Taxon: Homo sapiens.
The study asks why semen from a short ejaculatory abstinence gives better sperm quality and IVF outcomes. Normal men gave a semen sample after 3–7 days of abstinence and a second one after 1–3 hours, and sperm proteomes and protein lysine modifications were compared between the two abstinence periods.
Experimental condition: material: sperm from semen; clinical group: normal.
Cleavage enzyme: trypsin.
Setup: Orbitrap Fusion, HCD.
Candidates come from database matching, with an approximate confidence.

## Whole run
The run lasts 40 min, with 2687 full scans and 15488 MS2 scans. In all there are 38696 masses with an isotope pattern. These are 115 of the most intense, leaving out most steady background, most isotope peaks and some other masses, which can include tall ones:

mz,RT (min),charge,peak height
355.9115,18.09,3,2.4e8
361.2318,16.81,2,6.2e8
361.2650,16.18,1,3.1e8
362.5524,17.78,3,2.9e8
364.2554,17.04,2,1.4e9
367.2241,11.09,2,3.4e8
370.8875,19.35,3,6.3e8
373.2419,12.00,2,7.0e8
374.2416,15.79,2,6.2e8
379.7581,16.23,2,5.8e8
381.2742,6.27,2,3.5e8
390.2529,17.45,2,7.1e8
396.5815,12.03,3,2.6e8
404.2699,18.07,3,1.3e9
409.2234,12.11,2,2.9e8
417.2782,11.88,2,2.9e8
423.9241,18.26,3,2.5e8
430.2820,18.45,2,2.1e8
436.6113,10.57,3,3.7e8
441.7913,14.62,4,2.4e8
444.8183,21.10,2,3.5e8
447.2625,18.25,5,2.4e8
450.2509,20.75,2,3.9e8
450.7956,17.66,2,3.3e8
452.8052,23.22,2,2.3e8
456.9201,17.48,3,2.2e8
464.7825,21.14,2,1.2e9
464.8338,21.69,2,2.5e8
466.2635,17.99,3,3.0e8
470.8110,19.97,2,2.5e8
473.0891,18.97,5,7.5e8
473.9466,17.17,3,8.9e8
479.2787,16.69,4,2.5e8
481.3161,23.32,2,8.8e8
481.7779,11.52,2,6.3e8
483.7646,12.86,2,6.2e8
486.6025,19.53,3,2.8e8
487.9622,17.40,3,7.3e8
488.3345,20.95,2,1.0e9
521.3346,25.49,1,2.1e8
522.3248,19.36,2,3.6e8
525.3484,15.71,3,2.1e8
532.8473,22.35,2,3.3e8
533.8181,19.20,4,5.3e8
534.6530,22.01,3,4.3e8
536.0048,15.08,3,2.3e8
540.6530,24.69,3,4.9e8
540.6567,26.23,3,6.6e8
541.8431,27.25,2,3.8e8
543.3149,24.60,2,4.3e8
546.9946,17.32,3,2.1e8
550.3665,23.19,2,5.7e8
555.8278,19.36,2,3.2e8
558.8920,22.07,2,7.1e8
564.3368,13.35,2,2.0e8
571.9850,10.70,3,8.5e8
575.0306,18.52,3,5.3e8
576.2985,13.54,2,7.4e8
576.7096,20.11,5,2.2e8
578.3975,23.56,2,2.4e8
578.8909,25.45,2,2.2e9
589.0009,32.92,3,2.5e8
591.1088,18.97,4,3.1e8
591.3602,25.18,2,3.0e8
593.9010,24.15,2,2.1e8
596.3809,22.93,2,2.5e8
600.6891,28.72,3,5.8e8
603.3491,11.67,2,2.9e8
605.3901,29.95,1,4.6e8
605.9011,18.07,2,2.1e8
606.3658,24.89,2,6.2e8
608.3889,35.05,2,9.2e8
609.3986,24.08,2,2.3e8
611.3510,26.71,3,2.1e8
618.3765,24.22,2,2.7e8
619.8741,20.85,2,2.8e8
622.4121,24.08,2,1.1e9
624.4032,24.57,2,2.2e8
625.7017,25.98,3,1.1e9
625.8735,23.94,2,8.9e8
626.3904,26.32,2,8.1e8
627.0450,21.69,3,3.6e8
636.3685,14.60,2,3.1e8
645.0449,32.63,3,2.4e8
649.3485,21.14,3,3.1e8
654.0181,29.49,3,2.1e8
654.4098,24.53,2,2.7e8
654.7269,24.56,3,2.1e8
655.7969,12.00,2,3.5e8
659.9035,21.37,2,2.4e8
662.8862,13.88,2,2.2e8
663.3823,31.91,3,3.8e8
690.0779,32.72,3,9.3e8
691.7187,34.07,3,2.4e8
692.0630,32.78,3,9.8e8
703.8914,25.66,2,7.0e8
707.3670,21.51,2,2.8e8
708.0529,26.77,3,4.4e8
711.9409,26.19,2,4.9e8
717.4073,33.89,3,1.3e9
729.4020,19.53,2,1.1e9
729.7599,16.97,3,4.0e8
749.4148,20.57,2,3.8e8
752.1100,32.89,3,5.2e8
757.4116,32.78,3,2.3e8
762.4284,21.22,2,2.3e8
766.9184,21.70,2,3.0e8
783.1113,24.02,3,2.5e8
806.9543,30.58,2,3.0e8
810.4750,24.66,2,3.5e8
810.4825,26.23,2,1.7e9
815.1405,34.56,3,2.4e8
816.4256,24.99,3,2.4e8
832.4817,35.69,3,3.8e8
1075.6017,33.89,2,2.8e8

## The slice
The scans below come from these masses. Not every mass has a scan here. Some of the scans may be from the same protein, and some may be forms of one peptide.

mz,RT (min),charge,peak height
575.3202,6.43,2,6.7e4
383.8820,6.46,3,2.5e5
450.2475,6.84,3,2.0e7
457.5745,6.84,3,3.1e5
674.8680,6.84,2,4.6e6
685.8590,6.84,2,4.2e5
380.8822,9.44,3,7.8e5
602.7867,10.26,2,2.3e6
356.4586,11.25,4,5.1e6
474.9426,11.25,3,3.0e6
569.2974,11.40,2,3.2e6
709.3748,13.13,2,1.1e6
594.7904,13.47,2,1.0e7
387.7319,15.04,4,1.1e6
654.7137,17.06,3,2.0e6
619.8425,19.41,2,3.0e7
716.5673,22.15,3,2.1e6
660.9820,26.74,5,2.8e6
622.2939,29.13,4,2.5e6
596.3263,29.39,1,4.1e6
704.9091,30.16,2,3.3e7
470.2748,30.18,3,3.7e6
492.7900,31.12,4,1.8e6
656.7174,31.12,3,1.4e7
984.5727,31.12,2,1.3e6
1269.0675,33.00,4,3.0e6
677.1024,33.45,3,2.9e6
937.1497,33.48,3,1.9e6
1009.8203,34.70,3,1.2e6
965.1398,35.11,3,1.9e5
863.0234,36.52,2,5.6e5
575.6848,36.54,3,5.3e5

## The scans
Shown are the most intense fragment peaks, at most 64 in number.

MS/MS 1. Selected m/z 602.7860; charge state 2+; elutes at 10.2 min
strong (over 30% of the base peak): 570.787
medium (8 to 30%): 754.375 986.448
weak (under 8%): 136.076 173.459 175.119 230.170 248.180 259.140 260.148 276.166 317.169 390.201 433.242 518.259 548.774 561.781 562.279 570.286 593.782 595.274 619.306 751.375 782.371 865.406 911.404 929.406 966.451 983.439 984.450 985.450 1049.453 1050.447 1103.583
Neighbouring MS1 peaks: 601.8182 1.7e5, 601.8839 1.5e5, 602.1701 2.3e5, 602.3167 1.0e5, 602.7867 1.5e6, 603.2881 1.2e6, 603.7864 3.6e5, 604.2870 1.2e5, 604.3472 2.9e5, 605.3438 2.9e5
Assignments: 175.119 y1, 276.166 y2, 390.201 b1, 518.259 b2, 619.306 b3, 782.371 b4, 929.406 b5, 259.140 y2-NH3, 751.375 y6-CH4SO, 865.406 b5-CH4SO, 966.451 b6-CH4SO, 754.375 a4, 570.787 prec-CH4SO(2+), 593.782 prec-H2O(2+), 136.076 Imm-Y, 230.170 cleaved tag
Peptide call: [TMT6plex]-C[Carbamidomethyl]QTYM[Oxidation]TR (0.90)
Source protein: Kunitz-type protease inhibitor 3 (SPINT3, P49223)

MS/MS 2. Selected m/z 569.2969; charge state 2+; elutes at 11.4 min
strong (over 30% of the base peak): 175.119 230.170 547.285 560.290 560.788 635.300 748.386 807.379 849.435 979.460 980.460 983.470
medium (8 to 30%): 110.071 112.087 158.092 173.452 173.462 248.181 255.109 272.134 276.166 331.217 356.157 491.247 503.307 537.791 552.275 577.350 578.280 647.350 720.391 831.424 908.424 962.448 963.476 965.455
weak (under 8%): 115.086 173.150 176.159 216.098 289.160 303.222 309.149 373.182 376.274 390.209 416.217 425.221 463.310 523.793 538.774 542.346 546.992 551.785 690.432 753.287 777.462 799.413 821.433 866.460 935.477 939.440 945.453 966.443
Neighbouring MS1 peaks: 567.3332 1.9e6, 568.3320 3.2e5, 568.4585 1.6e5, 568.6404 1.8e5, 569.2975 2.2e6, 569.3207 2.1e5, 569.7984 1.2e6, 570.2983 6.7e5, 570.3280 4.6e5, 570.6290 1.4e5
Assignments: 175.119 y1, 289.160 y2, 390.209 y3, 647.350 y6, 807.379 y7, 331.217 b1, 491.247 b2, 578.280 b3, 635.300 b4, 748.386 b5, 849.435 b6, 963.476 b7, 158.092 y1-NH3, 272.134 y2-NH3, 373.182 y3-NH3, 831.424 b6-H2O, 303.222 a1, 720.391 a5, 821.433 a6, 935.477 a7, 560.290 prec-H2O(2+), 560.788 prec-NH3(2+), 112.087 Imm-R-NH3, 230.170 cleaved tag
Peptide call: [TMT6plex]-TC[Carbamidomethyl]SGLTNR (0.99)
Source protein: Protein disulfide isomerase CRELD2 (CRELD2, Q6UXH1)

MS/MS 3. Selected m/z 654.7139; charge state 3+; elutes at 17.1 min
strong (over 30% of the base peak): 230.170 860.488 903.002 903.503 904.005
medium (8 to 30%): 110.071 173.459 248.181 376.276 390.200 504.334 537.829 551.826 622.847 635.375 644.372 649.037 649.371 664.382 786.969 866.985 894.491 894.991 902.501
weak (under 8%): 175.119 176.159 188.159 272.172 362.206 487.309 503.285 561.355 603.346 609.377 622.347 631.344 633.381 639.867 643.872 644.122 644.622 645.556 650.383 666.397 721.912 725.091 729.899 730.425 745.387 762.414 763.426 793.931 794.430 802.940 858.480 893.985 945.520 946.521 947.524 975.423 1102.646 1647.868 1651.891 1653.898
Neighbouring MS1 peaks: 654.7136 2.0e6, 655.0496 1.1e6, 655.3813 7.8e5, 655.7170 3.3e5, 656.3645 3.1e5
Assignments: 376.276 y1, 504.334 y2, 635.375 y3, 763.426 y4, 860.488 y5, 609.377 y6(2+), 666.397 y7(2+), 730.425 y8(2+), 786.969 y9(2+), 390.200 b1, 503.285 b2, 631.344 b3, 745.387 b4, 1102.646 b5, 551.826 b5(2+), 664.382 b7(2+), 729.899 b8(2+), 793.931 b9(2+), 487.309 y2-NH3, 721.912 y8-NH3(2+), 362.206 a1, 603.346 a3, 649.037 prec-NH3(3+), 230.170 cleaved tag, 649.371 prec-NH3(3+) iso1, 794.430 b9(2+) iso1
Peptide call: [TMT6plex]-C[Carbamidomethyl]LQNK[TMT6plex]PQMQK[TMT6plex] (0.99)
Source protein: Disintegrin and metalloproteinase domain-containing protein 32 (ADAM32, Q8TC27)

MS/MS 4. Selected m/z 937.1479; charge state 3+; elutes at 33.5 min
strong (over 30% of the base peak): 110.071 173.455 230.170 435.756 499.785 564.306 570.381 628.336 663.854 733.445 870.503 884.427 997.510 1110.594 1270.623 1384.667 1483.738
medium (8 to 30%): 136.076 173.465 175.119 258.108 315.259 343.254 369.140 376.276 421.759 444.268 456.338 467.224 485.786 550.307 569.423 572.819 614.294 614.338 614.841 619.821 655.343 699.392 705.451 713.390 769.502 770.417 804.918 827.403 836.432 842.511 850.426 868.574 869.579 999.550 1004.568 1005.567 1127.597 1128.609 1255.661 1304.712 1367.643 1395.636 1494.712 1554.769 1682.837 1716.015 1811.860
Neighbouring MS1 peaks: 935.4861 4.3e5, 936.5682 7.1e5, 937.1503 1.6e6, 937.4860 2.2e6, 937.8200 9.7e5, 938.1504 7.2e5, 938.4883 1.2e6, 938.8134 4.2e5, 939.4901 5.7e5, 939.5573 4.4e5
Assignments: 175.119 y1, 467.224 y3, 614.294 y4, 827.403 y6, 884.427 y7, 997.510 y8, 1110.594 y9, 1270.623 y10, 1384.667 y11, 1483.738 y12, 1554.769 y13, 1682.837 y14, 1811.860 y15, 343.254 b1, 456.338 b2, 570.381 b3, 733.445 b4, 870.503 b5, 435.756 b5(2+), 499.785 b6(2+), 1127.597 b7, 564.306 b7(2+), 1255.661 b8, 628.336 b8(2+), 663.854 b9(2+), 713.390 b10(2+), 770.417 b11(2+), 850.426 b12(2+), 1367.643 y11-NH3, 619.821 b8-NH3(2+), 655.343 b9-NH3(2+), 315.259 a1, 705.451 a4, 842.511 a5, 258.108 QE internal, 110.071 Imm-H, 136.076 Imm-Y, 230.170 cleaved tag, 1128.609 b7 iso1
Peptide call: [TMT6plex]-LINYHQEQAVNC[Carbamidomethyl]LLGNVFYER (0.99)
Source protein: Glycogen debranching enzyme (AGL, P35573)

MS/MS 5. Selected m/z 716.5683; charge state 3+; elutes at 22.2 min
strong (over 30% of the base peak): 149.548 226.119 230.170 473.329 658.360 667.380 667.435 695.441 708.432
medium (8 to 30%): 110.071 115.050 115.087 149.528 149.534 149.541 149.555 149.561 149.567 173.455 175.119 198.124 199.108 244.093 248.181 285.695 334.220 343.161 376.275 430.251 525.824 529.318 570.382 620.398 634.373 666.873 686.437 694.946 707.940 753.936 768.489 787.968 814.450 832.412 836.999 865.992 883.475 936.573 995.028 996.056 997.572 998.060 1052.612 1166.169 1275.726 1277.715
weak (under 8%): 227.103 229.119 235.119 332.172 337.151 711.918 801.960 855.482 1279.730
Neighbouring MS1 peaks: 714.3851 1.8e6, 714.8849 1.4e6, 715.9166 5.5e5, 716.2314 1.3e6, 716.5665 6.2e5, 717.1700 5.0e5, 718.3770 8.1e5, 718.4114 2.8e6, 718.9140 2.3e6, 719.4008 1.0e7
Assignments: nothing assigned
Peptide call: none found

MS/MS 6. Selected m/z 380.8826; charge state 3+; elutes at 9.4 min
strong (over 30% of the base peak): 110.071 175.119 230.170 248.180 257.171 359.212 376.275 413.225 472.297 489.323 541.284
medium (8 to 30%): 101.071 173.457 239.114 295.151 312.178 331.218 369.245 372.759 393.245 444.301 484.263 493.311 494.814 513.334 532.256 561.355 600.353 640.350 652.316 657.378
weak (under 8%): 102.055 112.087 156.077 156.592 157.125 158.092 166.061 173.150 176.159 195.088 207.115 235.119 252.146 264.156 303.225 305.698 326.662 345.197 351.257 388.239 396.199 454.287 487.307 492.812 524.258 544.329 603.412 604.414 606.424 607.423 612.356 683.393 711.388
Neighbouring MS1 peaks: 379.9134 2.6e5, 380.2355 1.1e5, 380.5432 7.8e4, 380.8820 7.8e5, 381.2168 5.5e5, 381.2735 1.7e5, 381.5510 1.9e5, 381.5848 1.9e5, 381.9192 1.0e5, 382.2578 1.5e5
Assignments: 175.119 y1, 312.178 y2, 156.592 y2(2+), 413.225 y3, 207.115 y3(2+), 484.263 y4, 541.284 y5, 359.212 b1, 472.297 b2, 600.353 b3, 657.378 b4, 158.092 y1-NH3, 295.151 y2-NH3, 396.199 y3-NH3, 524.258 y5-NH3, 652.316 y6-NH3, 326.662 y6-NH3(2+), 454.287 b2-H2O, 640.350 b4-NH3, 711.388 b5-NH3, 331.218 a1, 444.301 a2, 239.114 TH internal, 101.071 Imm-Q, 102.055 Imm-E, 110.071 Imm-H, 112.087 Imm-R-NH3, 230.170 cleaved tag
Peptide call: [TMT6plex]-ELQGATHR (0.99)
Source protein: Uncharacterized protein C7orf57 (C7orf57, Q8NEG2)

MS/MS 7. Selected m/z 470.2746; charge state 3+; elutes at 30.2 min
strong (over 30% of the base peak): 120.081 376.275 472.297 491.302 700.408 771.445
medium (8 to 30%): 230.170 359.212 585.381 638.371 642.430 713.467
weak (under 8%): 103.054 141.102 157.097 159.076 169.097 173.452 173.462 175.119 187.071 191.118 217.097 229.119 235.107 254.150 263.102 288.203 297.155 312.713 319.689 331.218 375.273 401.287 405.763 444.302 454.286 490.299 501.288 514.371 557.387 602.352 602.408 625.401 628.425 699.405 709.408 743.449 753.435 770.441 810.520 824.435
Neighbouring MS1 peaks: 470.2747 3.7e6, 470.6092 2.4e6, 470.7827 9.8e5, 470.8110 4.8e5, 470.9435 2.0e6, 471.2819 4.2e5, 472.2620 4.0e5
Assignments: 376.275 y1, 491.302 y2, 638.371 y3, 319.689 y3(2+), 709.408 y4, 824.435 y5, 359.212 b1, 472.297 b2, 585.381 b3, 700.408 b4, 771.445 b5, 454.286 b2-H2O, 753.435 b5-H2O, 331.218 a1, 444.302 a2, 557.387 a3, 743.449 a5, 159.076 DA-CO internal, 187.071 DA internal, 229.119 LD internal, 235.107 FD-CO internal, 263.102 FD internal, 120.081 Imm-F, 230.170 cleaved tag
Peptide call: [TMT6plex]-EILDAFDK[TMT6plex] (0.99)
Source protein: Prosaposin (PSAP, P07602)

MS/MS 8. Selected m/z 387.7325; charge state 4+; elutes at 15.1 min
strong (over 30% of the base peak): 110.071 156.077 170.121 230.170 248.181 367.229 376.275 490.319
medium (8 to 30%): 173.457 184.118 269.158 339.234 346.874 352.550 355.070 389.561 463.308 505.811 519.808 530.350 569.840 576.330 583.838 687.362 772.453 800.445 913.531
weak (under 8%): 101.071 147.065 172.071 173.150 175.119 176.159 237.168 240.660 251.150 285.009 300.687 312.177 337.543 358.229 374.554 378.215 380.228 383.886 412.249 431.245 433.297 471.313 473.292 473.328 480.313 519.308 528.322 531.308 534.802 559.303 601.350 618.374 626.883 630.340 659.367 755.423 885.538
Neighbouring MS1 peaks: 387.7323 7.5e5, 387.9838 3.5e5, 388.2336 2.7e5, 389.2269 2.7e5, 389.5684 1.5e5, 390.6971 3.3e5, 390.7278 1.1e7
Assignments: 376.275 y1, 534.802 y7(2+), 367.229 b1, 184.118 b1(2+), 480.313 b2, 240.660 b2(2+), 339.234 a1, 101.071 Imm-Q, 110.071 Imm-H, 230.170 cleaved tag
Peptide call: [TMT6plex]-HLAELNHQK[TMT6plex] (0.80); alternatively [TMT6plex]-HLAELHNQK[TMT6plex] (0.10)
The peaks leave doubt about the order of one residue pair.
Source protein: Prosaposin (PSAP, P07602), if the peptide is right

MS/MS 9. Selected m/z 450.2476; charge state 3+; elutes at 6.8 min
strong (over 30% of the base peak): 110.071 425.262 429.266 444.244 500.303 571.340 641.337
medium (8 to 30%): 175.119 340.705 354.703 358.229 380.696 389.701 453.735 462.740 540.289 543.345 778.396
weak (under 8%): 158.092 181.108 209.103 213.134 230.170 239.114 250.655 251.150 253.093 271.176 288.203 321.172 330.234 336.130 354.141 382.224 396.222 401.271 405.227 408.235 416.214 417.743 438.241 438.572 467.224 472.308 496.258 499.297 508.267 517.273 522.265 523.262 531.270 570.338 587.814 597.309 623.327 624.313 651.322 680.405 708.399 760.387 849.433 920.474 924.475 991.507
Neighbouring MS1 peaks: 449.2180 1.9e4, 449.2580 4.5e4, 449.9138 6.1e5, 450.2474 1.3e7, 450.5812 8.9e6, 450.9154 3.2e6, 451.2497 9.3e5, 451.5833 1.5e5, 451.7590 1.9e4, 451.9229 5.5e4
Assignments: 175.119 y1, 288.203 y2, 425.262 y3, 213.134 y3(2+), 540.289 y4, 641.337 y5, 321.172 y5(2+), 778.396 y6, 389.701 y6(2+), 849.433 y7, 920.474 y8, 991.507 y9, 496.258 y9(2+), 358.229 b1, 429.266 b2, 500.303 b3, 571.340 b4, 708.399 b5, 354.703 b5(2+), 405.227 b6(2+), 924.475 b7, 462.740 b7(2+), 531.270 b8(2+), 587.814 b9(2+), 158.092 y1-NH3, 271.176 y2-NH3, 408.235 y3-NH3, 523.262 y4-NH3, 623.327 y5-H2O, 624.313 y5-NH3, 760.387 y6-H2O, 380.696 y6-H2O(2+), 416.214 y7-H2O(2+), 396.222 b6-H2O(2+), 453.735 b7-H2O(2+), 522.265 b8-H2O(2+), 330.234 a1, 401.271 a2, 472.308 a3, 543.345 a4, 680.405 a5, 444.244 prec-H2O(3+), 181.108 AH-CO internal, 209.103 AH internal, 239.114 HT internal, 251.150 HL internal, 253.093 DH internal, 336.130 HTD-H2O internal, 354.141 HTD internal, 467.224 TDHL internal, 110.071 Imm-H, 230.170 cleaved tag
Peptide call: [TMT6plex]-QAAAHTDHLR (0.99)
Source protein: MICOS complex subunit MIC60 (IMMT, Q16891)

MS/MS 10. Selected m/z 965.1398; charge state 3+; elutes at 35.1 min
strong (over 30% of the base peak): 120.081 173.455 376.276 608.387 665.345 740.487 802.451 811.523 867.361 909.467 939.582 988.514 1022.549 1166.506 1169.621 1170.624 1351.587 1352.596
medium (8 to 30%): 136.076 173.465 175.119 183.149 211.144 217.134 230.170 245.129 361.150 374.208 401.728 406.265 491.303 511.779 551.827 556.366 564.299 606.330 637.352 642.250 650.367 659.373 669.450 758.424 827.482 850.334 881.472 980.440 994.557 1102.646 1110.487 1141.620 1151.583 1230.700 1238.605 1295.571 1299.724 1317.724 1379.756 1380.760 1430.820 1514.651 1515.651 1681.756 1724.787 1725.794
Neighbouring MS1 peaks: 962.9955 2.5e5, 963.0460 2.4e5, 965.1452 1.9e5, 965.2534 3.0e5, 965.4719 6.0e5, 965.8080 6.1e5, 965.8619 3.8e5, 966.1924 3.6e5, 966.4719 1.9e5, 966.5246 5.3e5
Assignments: 175.119 y1, 642.250 y4, 867.361 y6, 980.440 y7, 1166.506 y9, 1351.587 y11, 1514.651 y12, 1724.787 y14, 564.299 b3, 665.345 b4, 909.467 b6, 1022.549 b7, 1169.621 b8, 1379.756 b10, 850.334 y6-NH3, 637.352 a4, 881.472 a6, 994.557 a7, 1141.620 a8, 374.208 PLY internal, 120.081 Imm-F, 136.076 Imm-Y, 230.170 cleaved tag, 1170.624 b8 iso1, 1352.596 y11 iso1, 1380.760 b10 iso1, 1515.651 y12 iso1, 1725.794 y14 iso1
Peptide call: [TMT6plex]-YGNTPFLFPLYGQGELPQC[Carbamidomethyl]FC[Carbamidomethyl]R (0.99)
Source protein: Rab proteins geranylgeranyltransferase component A 1 (CHM, P24386)

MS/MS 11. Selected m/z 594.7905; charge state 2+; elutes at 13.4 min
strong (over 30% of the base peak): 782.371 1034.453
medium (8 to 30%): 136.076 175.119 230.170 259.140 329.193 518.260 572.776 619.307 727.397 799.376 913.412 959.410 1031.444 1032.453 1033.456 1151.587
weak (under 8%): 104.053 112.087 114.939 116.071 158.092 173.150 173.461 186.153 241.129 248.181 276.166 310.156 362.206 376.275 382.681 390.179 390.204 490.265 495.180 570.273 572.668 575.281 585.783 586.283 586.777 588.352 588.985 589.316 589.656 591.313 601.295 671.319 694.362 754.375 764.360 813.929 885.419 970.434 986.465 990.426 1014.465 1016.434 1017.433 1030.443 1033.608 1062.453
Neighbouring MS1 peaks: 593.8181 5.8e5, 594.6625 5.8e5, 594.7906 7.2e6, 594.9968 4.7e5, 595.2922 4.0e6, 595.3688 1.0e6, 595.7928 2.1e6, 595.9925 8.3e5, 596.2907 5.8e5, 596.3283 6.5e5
Against scan 1, this peptide measures about 15.99 Da lighter. The peaks in common include scan 1's b1, b2, b3, b4, y1 and y2. Moved by the same mass: that scan's b5 to 913.412.
Assignments: 175.119 y1, 276.166 y2, 570.273 y4, 671.319 y5, 799.376 y6, 390.204 b1, 518.260 b2, 619.307 b3, 782.371 b4, 913.412 b5, 1014.465 b6, 158.092 y1-NH3, 259.140 y2-NH3, 390.179 y3-NH3, 601.295 b3-H2O, 764.360 b4-H2O, 362.206 a1, 490.265 a2, 591.313 a3, 754.375 a4, 885.419 a5, 986.465 a6, 585.783 prec-H2O(2+), 104.053 Imm-M, 112.087 Imm-R-NH3, 136.076 Imm-Y, 230.170 cleaved tag, 586.283 prec-H2O(2+) iso1
Peptide call: [TMT6plex]-C[Carbamidomethyl]QTYMTR (0.99)
Source protein: Kunitz-type protease inhibitor 3 (SPINT3, P49223)

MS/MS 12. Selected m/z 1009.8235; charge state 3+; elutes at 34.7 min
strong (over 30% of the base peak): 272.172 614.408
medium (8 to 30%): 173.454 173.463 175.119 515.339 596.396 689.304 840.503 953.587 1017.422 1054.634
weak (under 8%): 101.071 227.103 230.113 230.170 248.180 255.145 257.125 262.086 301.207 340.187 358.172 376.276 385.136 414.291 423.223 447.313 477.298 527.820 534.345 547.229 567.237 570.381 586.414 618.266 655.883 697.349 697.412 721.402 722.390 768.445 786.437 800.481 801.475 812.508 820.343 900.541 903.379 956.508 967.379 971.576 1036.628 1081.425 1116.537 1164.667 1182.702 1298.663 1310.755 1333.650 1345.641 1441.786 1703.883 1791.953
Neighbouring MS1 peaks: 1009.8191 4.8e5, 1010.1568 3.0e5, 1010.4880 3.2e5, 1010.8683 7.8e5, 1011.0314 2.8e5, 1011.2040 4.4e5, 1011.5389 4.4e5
Assignments: 175.119 y1, 272.172 y2, 547.229 y4, 618.266 y5, 689.304 y6, 820.343 y7, 967.379 y8, 1081.425 y9, 301.207 b1, 414.291 b2, 515.339 b3, 614.408 b4, 840.503 b6, 953.587 b7, 1054.634 b8, 1182.702 b9, 1310.755 b10, 255.145 y2-NH3, 903.379 y8-CH4SO, 1017.422 y9-CH4SO, 596.396 b4-H2O, 1036.628 b8-H2O, 586.414 a4, 812.508 a6, 227.103 PE internal, 230.113 TQ internal, 257.125 QQ internal, 262.086 NM[Oxidation] internal, 340.187 PEL internal, 358.172 TQQ internal, 697.349 PELTQQ internal, 101.071 Imm-Q, 230.170 cleaved tag
Peptide call: [TMT6plex]-ALTVPELTQQM[Oxidation]FDARNM[Oxidation]MAAC[Carbamidomethyl]DPR (0.80); alternatively [TMT6plex]-ALTVPELTQQM[Oxidation]FDARNMM[Oxidation]AAC[Carbamidomethyl]DPR (0.05)
Positional isomers that this scan does not fully resolve.
Source protein: Tubulin beta-6 chain (TUBB6, Q9BUF5)
Further peaks fit a co-eluting peptide: [TMT6plex]-LPFVDVATGSLGQGLGTAC[Carbamidomethyl]GMAYTGK[TMT6plex], 3+, precursor 1010.53. Ions: 376.276 y1, 534.345 y3, 697.412 y4, 768.445 y5, 801.475 b5, 900.541 b6, 956.508 y7, 971.576 b7, 1116.537 y8, 1345.641 y11

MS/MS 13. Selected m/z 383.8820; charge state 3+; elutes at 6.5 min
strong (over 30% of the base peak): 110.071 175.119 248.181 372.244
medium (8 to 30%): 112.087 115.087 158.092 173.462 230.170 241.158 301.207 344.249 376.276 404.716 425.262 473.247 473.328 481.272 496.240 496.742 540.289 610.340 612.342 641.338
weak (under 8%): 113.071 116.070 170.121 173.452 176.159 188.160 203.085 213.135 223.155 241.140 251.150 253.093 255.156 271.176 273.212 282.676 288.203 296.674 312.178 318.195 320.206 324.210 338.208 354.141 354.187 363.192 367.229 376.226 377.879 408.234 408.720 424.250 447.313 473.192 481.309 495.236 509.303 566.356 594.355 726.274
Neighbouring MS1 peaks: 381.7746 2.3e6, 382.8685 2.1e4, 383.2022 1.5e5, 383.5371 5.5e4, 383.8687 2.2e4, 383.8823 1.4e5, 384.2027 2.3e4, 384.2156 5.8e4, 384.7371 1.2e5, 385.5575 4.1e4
Against scan 9, this peptide measures about 199.10 Da lighter. Recurring here: scan 9's y1, y2, y3, y3(2+), y4 and y5. Moved by the same mass, divided by the ion's charge: scan 9's b3 to 301.207 (b1 here), b4 to 372.244 (b2 here), b5 to 509.303 (b3 here), b5(2+) to 255.156 (b3(2+) here), b7(2+) to 363.192 (b5(2+) here).
Assignments: 175.119 y1, 288.203 y2, 425.262 y3, 213.135 y3(2+), 540.289 y4, 641.338 y5, 301.207 b1, 372.244 b2, 509.303 b3, 255.156 b3(2+), 363.192 b5(2+), 158.092 y1-NH3, 271.176 y2-NH3, 408.234 y3-NH3, 296.674 b4-H2O(2+), 354.187 b5-H2O(2+), 273.212 a1, 344.249 a2, 481.309 a3, 377.879 prec-H2O(3+), 223.155 HL-CO internal, 251.150 HL internal, 253.093 DH internal, 354.141 HTD internal, 110.071 Imm-H, 112.087 Imm-R-NH3, 230.170 cleaved tag
Peptide call: [TMT6plex]-AAHTDHLR (0.99)
Source protein: MICOS complex subunit MIC60 (IMMT, Q16891)

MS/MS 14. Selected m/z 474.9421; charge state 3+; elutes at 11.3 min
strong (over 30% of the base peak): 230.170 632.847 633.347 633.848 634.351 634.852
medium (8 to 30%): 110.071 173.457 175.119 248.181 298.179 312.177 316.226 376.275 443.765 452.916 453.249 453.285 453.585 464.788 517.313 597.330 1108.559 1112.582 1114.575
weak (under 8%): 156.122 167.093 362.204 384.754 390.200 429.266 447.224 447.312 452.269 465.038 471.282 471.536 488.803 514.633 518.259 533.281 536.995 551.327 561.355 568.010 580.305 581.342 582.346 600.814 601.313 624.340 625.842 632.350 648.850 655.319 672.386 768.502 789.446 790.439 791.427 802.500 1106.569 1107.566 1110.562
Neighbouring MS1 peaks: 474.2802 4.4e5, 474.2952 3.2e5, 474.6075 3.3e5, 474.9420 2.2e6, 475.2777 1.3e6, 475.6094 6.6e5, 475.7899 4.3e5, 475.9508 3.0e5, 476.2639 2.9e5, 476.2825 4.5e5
Assignments: 175.119 y1, 312.177 y2, 768.502 y4, 384.754 y4(2+), 517.313 y6(2+), 390.200 b1, 655.319 b3, 362.204 a1, 110.071 Imm-H, 230.170 cleaved tag
Peptide call: [TMT6plex]-C[Carbamidomethyl]HQK[TMT6plex]VHR (0.85)
Source protein: Golgin subfamily A member 8A (GOLGA8A, A7E2F4) (or a close relative)

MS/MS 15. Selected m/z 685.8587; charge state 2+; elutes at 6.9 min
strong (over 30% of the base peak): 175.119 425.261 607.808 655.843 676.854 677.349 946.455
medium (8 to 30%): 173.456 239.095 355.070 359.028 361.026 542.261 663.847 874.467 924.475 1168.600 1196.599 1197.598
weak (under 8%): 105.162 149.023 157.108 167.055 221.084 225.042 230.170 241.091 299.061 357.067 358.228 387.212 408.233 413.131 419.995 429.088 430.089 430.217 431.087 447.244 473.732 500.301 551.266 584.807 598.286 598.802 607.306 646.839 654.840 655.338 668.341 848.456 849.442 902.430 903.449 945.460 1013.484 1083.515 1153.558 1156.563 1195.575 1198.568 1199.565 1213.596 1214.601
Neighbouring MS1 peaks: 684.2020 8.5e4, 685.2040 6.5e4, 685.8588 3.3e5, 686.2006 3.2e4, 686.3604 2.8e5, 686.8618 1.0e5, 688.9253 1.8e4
Compared with scan 9, this peptide measures about 21.98 Da heavier. Recurring here: scan 9's b1, b3, y1 and y3. Shifted by that mass, divided by the ion's charge: that scan's b7 to 946.455, b7(2+) to 473.732, b8(2+) to 542.261, b9(2+) to 598.802, y9 to 1013.484.
Assignments: 175.119 y1, 425.261 y3, 1013.484 y9, 358.228 b1, 500.301 b3, 946.455 b7, 473.732 b7(2+), 1083.515 b8, 542.261 b8(2+), 1196.599 b9, 598.802 b9(2+), 157.108 y1-H2O, 408.233 y3-NH3, 1168.600 a9, 676.854 prec-H2O(2+), 677.349 prec-NH3(2+), 230.170 cleaved tag, 1197.598 b9 iso1
Peptide call: [TMT6plex]-QAAAHTDHLR and a sodium ion in place of a proton (+21.982 Da), position not fixed by the fragments (0.90)
Source protein: MICOS complex subunit MIC60 (IMMT, Q16891)

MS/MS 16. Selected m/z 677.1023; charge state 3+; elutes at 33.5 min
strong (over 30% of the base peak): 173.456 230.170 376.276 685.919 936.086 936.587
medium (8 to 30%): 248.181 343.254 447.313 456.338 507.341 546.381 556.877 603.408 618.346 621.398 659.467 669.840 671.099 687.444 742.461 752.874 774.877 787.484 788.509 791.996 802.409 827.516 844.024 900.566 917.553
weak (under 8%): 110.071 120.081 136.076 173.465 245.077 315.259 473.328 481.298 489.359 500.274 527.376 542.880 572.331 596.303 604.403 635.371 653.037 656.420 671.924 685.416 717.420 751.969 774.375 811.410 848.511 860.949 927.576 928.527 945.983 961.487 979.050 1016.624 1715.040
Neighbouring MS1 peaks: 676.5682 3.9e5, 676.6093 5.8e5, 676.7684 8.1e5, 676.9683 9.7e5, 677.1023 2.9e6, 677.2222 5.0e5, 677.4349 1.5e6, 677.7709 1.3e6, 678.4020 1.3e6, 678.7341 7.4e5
Assignments: 376.276 y1, 447.313 y2, 546.381 y3, 659.467 y4, 788.509 y5, 917.553 y6, 1016.624 y7, 687.444 y8(2+), 751.969 y9(2+), 787.484 y10(2+), 844.024 y11(2+), 343.254 b1, 456.338 b2, 527.376 b3, 656.420 b4, 507.341 b5(2+), 556.877 b6(2+), 621.398 b7(2+), 685.919 b8(2+), 742.461 b9(2+), 791.996 b10(2+), 827.516 b11(2+), 315.259 a1, 671.099 prec-H2O(3+), 230.170 cleaved tag
Peptide call: [TMT6plex]-LLAEK[TMT6plex]VEEIVAK[TMT6plex] (0.99)
Source protein: Ubiquitin conjugation factor E4 B (UBE4B, O95155)

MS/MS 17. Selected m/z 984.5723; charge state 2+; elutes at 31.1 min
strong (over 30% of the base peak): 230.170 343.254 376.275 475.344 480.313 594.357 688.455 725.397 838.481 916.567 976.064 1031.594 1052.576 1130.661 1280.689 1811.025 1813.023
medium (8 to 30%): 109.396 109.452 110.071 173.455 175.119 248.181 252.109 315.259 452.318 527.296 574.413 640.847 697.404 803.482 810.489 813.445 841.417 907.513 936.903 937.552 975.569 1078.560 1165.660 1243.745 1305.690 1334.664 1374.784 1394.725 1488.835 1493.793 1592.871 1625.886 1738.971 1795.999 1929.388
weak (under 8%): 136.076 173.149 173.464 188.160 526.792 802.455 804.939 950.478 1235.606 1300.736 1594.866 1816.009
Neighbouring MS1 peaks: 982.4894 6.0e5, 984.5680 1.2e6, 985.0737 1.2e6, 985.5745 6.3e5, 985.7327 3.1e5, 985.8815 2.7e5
Assignments: 376.275 y1, 475.344 y2, 574.413 y3, 688.455 y4, 803.482 y5, 916.567 y6, 1031.594 y7, 1130.661 y8, 1243.745 y9, 1374.784 y10, 1488.835 y11, 1625.886 y12, 813.445 y12(2+), 343.254 b1, 480.313 b2, 594.357 b3, 725.397 b4, 838.481 b5, 937.552 b6, 1052.576 b7, 526.792 b7(2+), 1165.660 b8, 1280.689 b9, 640.847 b9(2+), 1394.725 b10, 1493.793 b11, 1592.871 b12, 804.939 y12-NH3(2+), 315.259 a1, 452.318 a2, 697.404 a4, 810.489 a5, 975.569 prec-H2O(2+), 976.064 prec-NH3(2+), 252.109 HN internal, 110.071 Imm-H, 230.170 cleaved tag, 527.296 b7(2+) iso1
Peptide call: [TMT6plex]-LHNMIVDLDNVVK[TMT6plex] (0.99)
Source protein: MICOS complex subunit MIC60 (IMMT, Q16891)

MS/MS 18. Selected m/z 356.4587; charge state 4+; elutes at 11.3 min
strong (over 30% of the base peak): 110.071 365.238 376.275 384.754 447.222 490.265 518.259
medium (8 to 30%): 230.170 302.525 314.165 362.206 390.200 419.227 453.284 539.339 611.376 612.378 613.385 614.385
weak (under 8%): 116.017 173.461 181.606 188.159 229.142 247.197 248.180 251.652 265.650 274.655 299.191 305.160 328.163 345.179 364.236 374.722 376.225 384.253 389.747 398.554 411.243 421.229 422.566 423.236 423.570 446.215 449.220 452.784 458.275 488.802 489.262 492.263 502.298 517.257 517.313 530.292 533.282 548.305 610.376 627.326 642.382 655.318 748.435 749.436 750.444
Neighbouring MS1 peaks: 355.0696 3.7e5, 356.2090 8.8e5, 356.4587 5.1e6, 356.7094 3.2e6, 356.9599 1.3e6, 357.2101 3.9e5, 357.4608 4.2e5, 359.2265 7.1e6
Same neutral mass as scan 14, at another charge and at about the same time. Recurring here: scan 14's b1, b3, y4(2+) and y6(2+).
Assignments: 411.243 y3, 384.754 y4(2+), 517.313 y6(2+), 390.200 b1, 655.318 b3, 328.163 b3(2+), 362.206 a1, 627.326 a3, 110.071 Imm-H, 230.170 cleaved tag
Peptide call: [TMT6plex]-C[Carbamidomethyl]HQK[TMT6plex]VHR (0.60); alternatively [TMT6plex]-C[Carbamidomethyl]QHK[TMT6plex]VHR (0.05)
The peaks leave doubt about the order of one residue pair.
Source protein: Golgin subfamily A member 8A (GOLGA8A, A7E2F4) (or a close relative), if the peptide is right

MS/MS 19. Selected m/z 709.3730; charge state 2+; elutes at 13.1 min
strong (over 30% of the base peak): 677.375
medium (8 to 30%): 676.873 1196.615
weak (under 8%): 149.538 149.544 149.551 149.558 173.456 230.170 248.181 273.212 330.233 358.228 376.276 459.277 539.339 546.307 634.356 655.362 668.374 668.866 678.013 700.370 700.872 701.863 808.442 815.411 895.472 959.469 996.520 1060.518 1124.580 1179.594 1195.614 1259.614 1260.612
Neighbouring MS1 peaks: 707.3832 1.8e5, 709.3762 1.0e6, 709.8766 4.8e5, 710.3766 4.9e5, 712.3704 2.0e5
Assignments: 376.276 y1, 539.339 y2, 668.374 y3, 815.411 y4, 959.469 y6, 1060.518 y7, 358.228 b1, 459.277 b2, 546.307 b3, 808.442 y5-CH4SO, 895.472 y6-CH4SO, 996.520 y7-CH4SO, 330.233 a1, 677.375 prec-CH4SO(2+), 700.370 prec-H2O(2+), 230.170 cleaved tag, 700.872 prec-H2O(2+) iso1
Peptide call: [TMT6plex]-QTSGM[Oxidation]EYK[TMT6plex] (0.90)
Source protein: Calnexin (CANX, P27824)

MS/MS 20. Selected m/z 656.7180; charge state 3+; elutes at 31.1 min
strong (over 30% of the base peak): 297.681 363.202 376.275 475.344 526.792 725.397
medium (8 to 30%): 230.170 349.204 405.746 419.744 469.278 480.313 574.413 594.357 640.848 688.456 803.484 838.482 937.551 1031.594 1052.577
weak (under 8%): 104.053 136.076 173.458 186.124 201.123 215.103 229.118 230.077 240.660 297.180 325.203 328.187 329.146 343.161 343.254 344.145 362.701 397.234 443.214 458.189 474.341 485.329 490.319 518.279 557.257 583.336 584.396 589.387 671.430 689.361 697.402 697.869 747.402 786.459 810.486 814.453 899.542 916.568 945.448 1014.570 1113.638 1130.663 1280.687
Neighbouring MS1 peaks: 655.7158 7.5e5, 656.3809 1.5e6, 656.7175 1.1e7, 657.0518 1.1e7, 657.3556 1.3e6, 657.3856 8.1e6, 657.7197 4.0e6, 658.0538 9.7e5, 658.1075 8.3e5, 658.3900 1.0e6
The same neutral mass as scan 17, at another charge and at about the same time. Shared peaks include scan 17's y1, y2, y3, y4, y5, y6, y7 and y8.
Assignments: 376.275 y1, 475.344 y2, 574.413 y3, 688.456 y4, 803.484 y5, 916.568 y6, 1031.594 y7, 1130.663 y8, 343.254 b1, 480.313 b2, 240.660 b2(2+), 594.357 b3, 297.681 b3(2+), 725.397 b4, 363.202 b4(2+), 838.482 b5, 419.744 b5(2+), 937.551 b6, 469.278 b6(2+), 1052.577 b7, 526.792 b7(2+), 583.336 b8(2+), 1280.687 b9, 640.848 b9(2+), 697.869 b10(2+), 747.402 b11(2+), 671.430 y4-NH3, 786.459 y5-NH3, 899.542 y6-NH3, 1014.570 y7-NH3, 1113.638 y8-NH3, 518.279 b7-NH3(2+), 689.361 b10-NH3(2+), 697.402 a4, 810.486 a5, 201.123 DL-CO internal, 215.103 VD internal, 229.118 DL internal, 230.077 DN internal, 328.187 IVD internal, 329.146 DNV internal, 343.161 LDN internal, 344.145 DLD internal, 443.214 VDLD internal, 458.189 DLDN internal, 104.053 Imm-M, 230.170 cleaved tag
Peptide call: [TMT6plex]-LHNMIVDLDNVVK[TMT6plex] (0.99)
Source protein: MICOS complex subunit MIC60 (IMMT, Q16891)

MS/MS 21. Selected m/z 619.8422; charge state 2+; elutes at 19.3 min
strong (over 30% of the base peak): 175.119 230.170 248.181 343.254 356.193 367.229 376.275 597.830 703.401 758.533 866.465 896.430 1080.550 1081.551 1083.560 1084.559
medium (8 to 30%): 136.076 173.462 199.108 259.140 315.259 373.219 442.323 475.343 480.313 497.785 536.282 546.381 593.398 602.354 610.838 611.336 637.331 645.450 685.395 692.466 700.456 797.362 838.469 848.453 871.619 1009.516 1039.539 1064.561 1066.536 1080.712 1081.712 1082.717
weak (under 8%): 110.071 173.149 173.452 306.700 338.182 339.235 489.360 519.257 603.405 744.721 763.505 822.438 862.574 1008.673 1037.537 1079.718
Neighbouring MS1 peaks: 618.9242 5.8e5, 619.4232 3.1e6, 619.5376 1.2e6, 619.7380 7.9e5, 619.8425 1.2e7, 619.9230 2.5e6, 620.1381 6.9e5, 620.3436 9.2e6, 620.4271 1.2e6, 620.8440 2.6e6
Assignments: 175.119 y1, 373.219 y3, 536.282 y4, 637.331 y5, 797.362 y6, 896.430 y7, 343.254 b1, 442.323 b2, 602.354 b3, 703.401 b4, 866.465 b5, 1064.561 b7, 259.140 y2-NH3, 356.193 y3-NH3, 519.257 y4-NH3, 685.395 b4-H2O, 848.453 b5-H2O, 315.259 a1, 838.469 a5, 610.838 prec-H2O(2+), 136.076 Imm-Y, 230.170 cleaved tag, 611.336 prec-H2O(2+) iso1
Peptide call: [TMT6plex]-LVC[Carbamidomethyl]TYPTR (0.99)
Source protein: Disintegrin and metalloproteinase domain-containing protein 32 (ADAM32, Q8TC27)
Further peaks fit a co-eluting peptide: [TMT6plex]-HIIVAVK[TMT6plex], 2+, precursor 619.42. Ions: 376.275 y1, 475.343 y2, 480.313 b2, 546.381 y3, 593.398 b3, 645.450 y4, 692.466 b4, 758.533 y5, 763.505 b5, 862.574 b6, 871.619 y6

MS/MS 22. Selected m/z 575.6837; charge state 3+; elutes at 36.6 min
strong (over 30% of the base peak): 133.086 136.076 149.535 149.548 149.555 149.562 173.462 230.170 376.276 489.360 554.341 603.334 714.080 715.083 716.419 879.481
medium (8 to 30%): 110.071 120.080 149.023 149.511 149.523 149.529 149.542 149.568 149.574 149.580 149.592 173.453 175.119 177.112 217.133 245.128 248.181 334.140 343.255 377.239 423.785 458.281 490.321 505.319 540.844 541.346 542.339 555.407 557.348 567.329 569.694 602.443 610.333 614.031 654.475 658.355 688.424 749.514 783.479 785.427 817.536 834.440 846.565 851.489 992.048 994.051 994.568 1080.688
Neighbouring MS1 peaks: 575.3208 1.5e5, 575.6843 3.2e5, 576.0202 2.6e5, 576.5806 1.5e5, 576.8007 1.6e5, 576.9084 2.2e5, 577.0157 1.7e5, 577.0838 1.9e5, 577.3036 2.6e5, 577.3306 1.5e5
Assignments: 376.276 y1, 489.360 y2, 602.443 y3, 749.514 y4, 846.565 y5, 423.785 y5(2+), 505.319 y6(2+), 377.239 b1, 603.334 b3, 716.419 b4, 879.481 b5, 688.424 a4, 851.489 a5, 120.080 Imm-F, 136.076 Imm-Y, 230.170 cleaved tag
Peptide call: [TMT6plex]-FPELYPFLLK[TMT6plex] (0.99)
Source protein: tRNA (32-2'-O)-methyltransferase regulator THADA (THADA, Q6YHU6)

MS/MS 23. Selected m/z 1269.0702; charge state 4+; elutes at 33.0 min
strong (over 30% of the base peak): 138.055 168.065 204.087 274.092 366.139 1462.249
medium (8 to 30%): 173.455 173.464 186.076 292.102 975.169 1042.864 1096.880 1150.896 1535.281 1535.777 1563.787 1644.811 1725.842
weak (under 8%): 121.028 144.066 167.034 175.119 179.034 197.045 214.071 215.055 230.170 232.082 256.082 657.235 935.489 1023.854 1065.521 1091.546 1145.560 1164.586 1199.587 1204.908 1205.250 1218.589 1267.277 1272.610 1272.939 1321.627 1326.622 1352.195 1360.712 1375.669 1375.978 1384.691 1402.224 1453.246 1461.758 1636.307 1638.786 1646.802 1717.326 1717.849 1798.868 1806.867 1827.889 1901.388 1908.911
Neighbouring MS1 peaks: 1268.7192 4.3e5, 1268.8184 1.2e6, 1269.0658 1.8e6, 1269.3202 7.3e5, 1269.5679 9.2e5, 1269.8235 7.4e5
Assignments: nothing assigned
Peptide call: unassigned

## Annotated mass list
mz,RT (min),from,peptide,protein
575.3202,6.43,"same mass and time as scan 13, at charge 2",[TMT6plex]-AAHTDHLR,IMMT
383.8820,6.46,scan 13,[TMT6plex]-AAHTDHLR,IMMT
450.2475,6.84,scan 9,[TMT6plex]-QAAAHTDHLR,IMMT
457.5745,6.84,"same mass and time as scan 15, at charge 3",[TMT6plex]-QAAAHTDHLR + a sodium ion in place of a proton (+21.982 Da) (site open),IMMT
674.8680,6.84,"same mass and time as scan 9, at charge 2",[TMT6plex]-QAAAHTDHLR,IMMT
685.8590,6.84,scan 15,[TMT6plex]-QAAAHTDHLR with a sodium ion in place of a proton (+21.982 Da); the site is not settled,IMMT
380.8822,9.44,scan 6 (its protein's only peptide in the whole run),[TMT6plex]-ELQGATHR,C7orf57 (rests on one peptide)
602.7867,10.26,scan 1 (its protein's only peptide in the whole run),[TMT6plex]-C[Carbamidomethyl]QTYM[Oxidation]TR,SPINT3 (rests on one peptide)
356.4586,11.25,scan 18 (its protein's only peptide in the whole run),[TMT6plex]-C[Carbamidomethyl]HQK[TMT6plex]VHR (uncertain),"GOLGA8A (or a close relative), if the peptide is right (rests on one peptide)"
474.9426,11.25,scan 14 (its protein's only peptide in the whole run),[TMT6plex]-C[Carbamidomethyl]HQK[TMT6plex]VHR,GOLGA8A (or a close relative) (rests on one peptide)
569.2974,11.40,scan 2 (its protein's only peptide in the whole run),[TMT6plex]-TC[Carbamidomethyl]SGLTNR,CRELD2 (rests on one peptide)
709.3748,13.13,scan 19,[TMT6plex]-QTSGM[Oxidation]EYK[TMT6plex],CANX
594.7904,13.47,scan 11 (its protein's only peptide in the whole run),[TMT6plex]-C[Carbamidomethyl]QTYMTR,SPINT3 (rests on one peptide)
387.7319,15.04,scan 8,[TMT6plex]-HLAELNHQK[TMT6plex] (uncertain),"PSAP, if the peptide is right"
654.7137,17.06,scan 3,[TMT6plex]-C[Carbamidomethyl]LQNK[TMT6plex]PQMQK[TMT6plex],ADAM32
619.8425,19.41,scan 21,[TMT6plex]-LVC[Carbamidomethyl]TYPTR,ADAM32
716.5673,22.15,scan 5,unknown,-
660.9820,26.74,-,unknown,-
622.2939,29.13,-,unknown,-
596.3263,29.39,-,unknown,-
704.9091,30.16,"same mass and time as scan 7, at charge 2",[TMT6plex]-EILDAFDK[TMT6plex],PSAP
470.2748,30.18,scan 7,[TMT6plex]-EILDAFDK[TMT6plex],PSAP
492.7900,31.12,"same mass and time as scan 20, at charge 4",[TMT6plex]-LHNMIVDLDNVVK[TMT6plex],IMMT
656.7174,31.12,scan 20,[TMT6plex]-LHNMIVDLDNVVK[TMT6plex],IMMT
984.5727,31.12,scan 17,[TMT6plex]-LHNMIVDLDNVVK[TMT6plex],IMMT
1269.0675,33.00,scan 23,unknown,-
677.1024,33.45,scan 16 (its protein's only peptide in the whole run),[TMT6plex]-LLAEK[TMT6plex]VEEIVAK[TMT6plex],UBE4B (rests on one peptide)
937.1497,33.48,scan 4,[TMT6plex]-LINYHQEQAVNC[Carbamidomethyl]LLGNVFYER,AGL
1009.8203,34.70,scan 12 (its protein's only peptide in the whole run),[TMT6plex]-ALTVPELTQQM[Oxidation]FDARNM[Oxidation]MAAC[Carbamidomethyl]DPR (site uncertain),TUBB6 (rests on one peptide)
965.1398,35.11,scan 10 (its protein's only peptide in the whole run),[TMT6plex]-YGNTPFLFPLYGQGELPQC[Carbamidomethyl]FC[Carbamidomethyl]R,CHM (rests on one peptide)
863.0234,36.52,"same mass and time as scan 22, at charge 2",[TMT6plex]-FPELYPFLLK[TMT6plex],THADA
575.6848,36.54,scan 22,[TMT6plex]-FPELYPFLLK[TMT6plex],THADA

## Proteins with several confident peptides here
- Scans 3 and 21: 2 peptides of Disintegrin and metalloproteinase domain-containing protein 32 (ADAM32, Q8TC27). These scans cover residues 378-387 and 552-559 of its 787 residues.
- Scans 9, 13, 15, 17 and 20: 3 peptides of MICOS complex subunit MIC60 (IMMT, Q16891). These scans cover residues 331-343 and 486-495 of its 758 residues.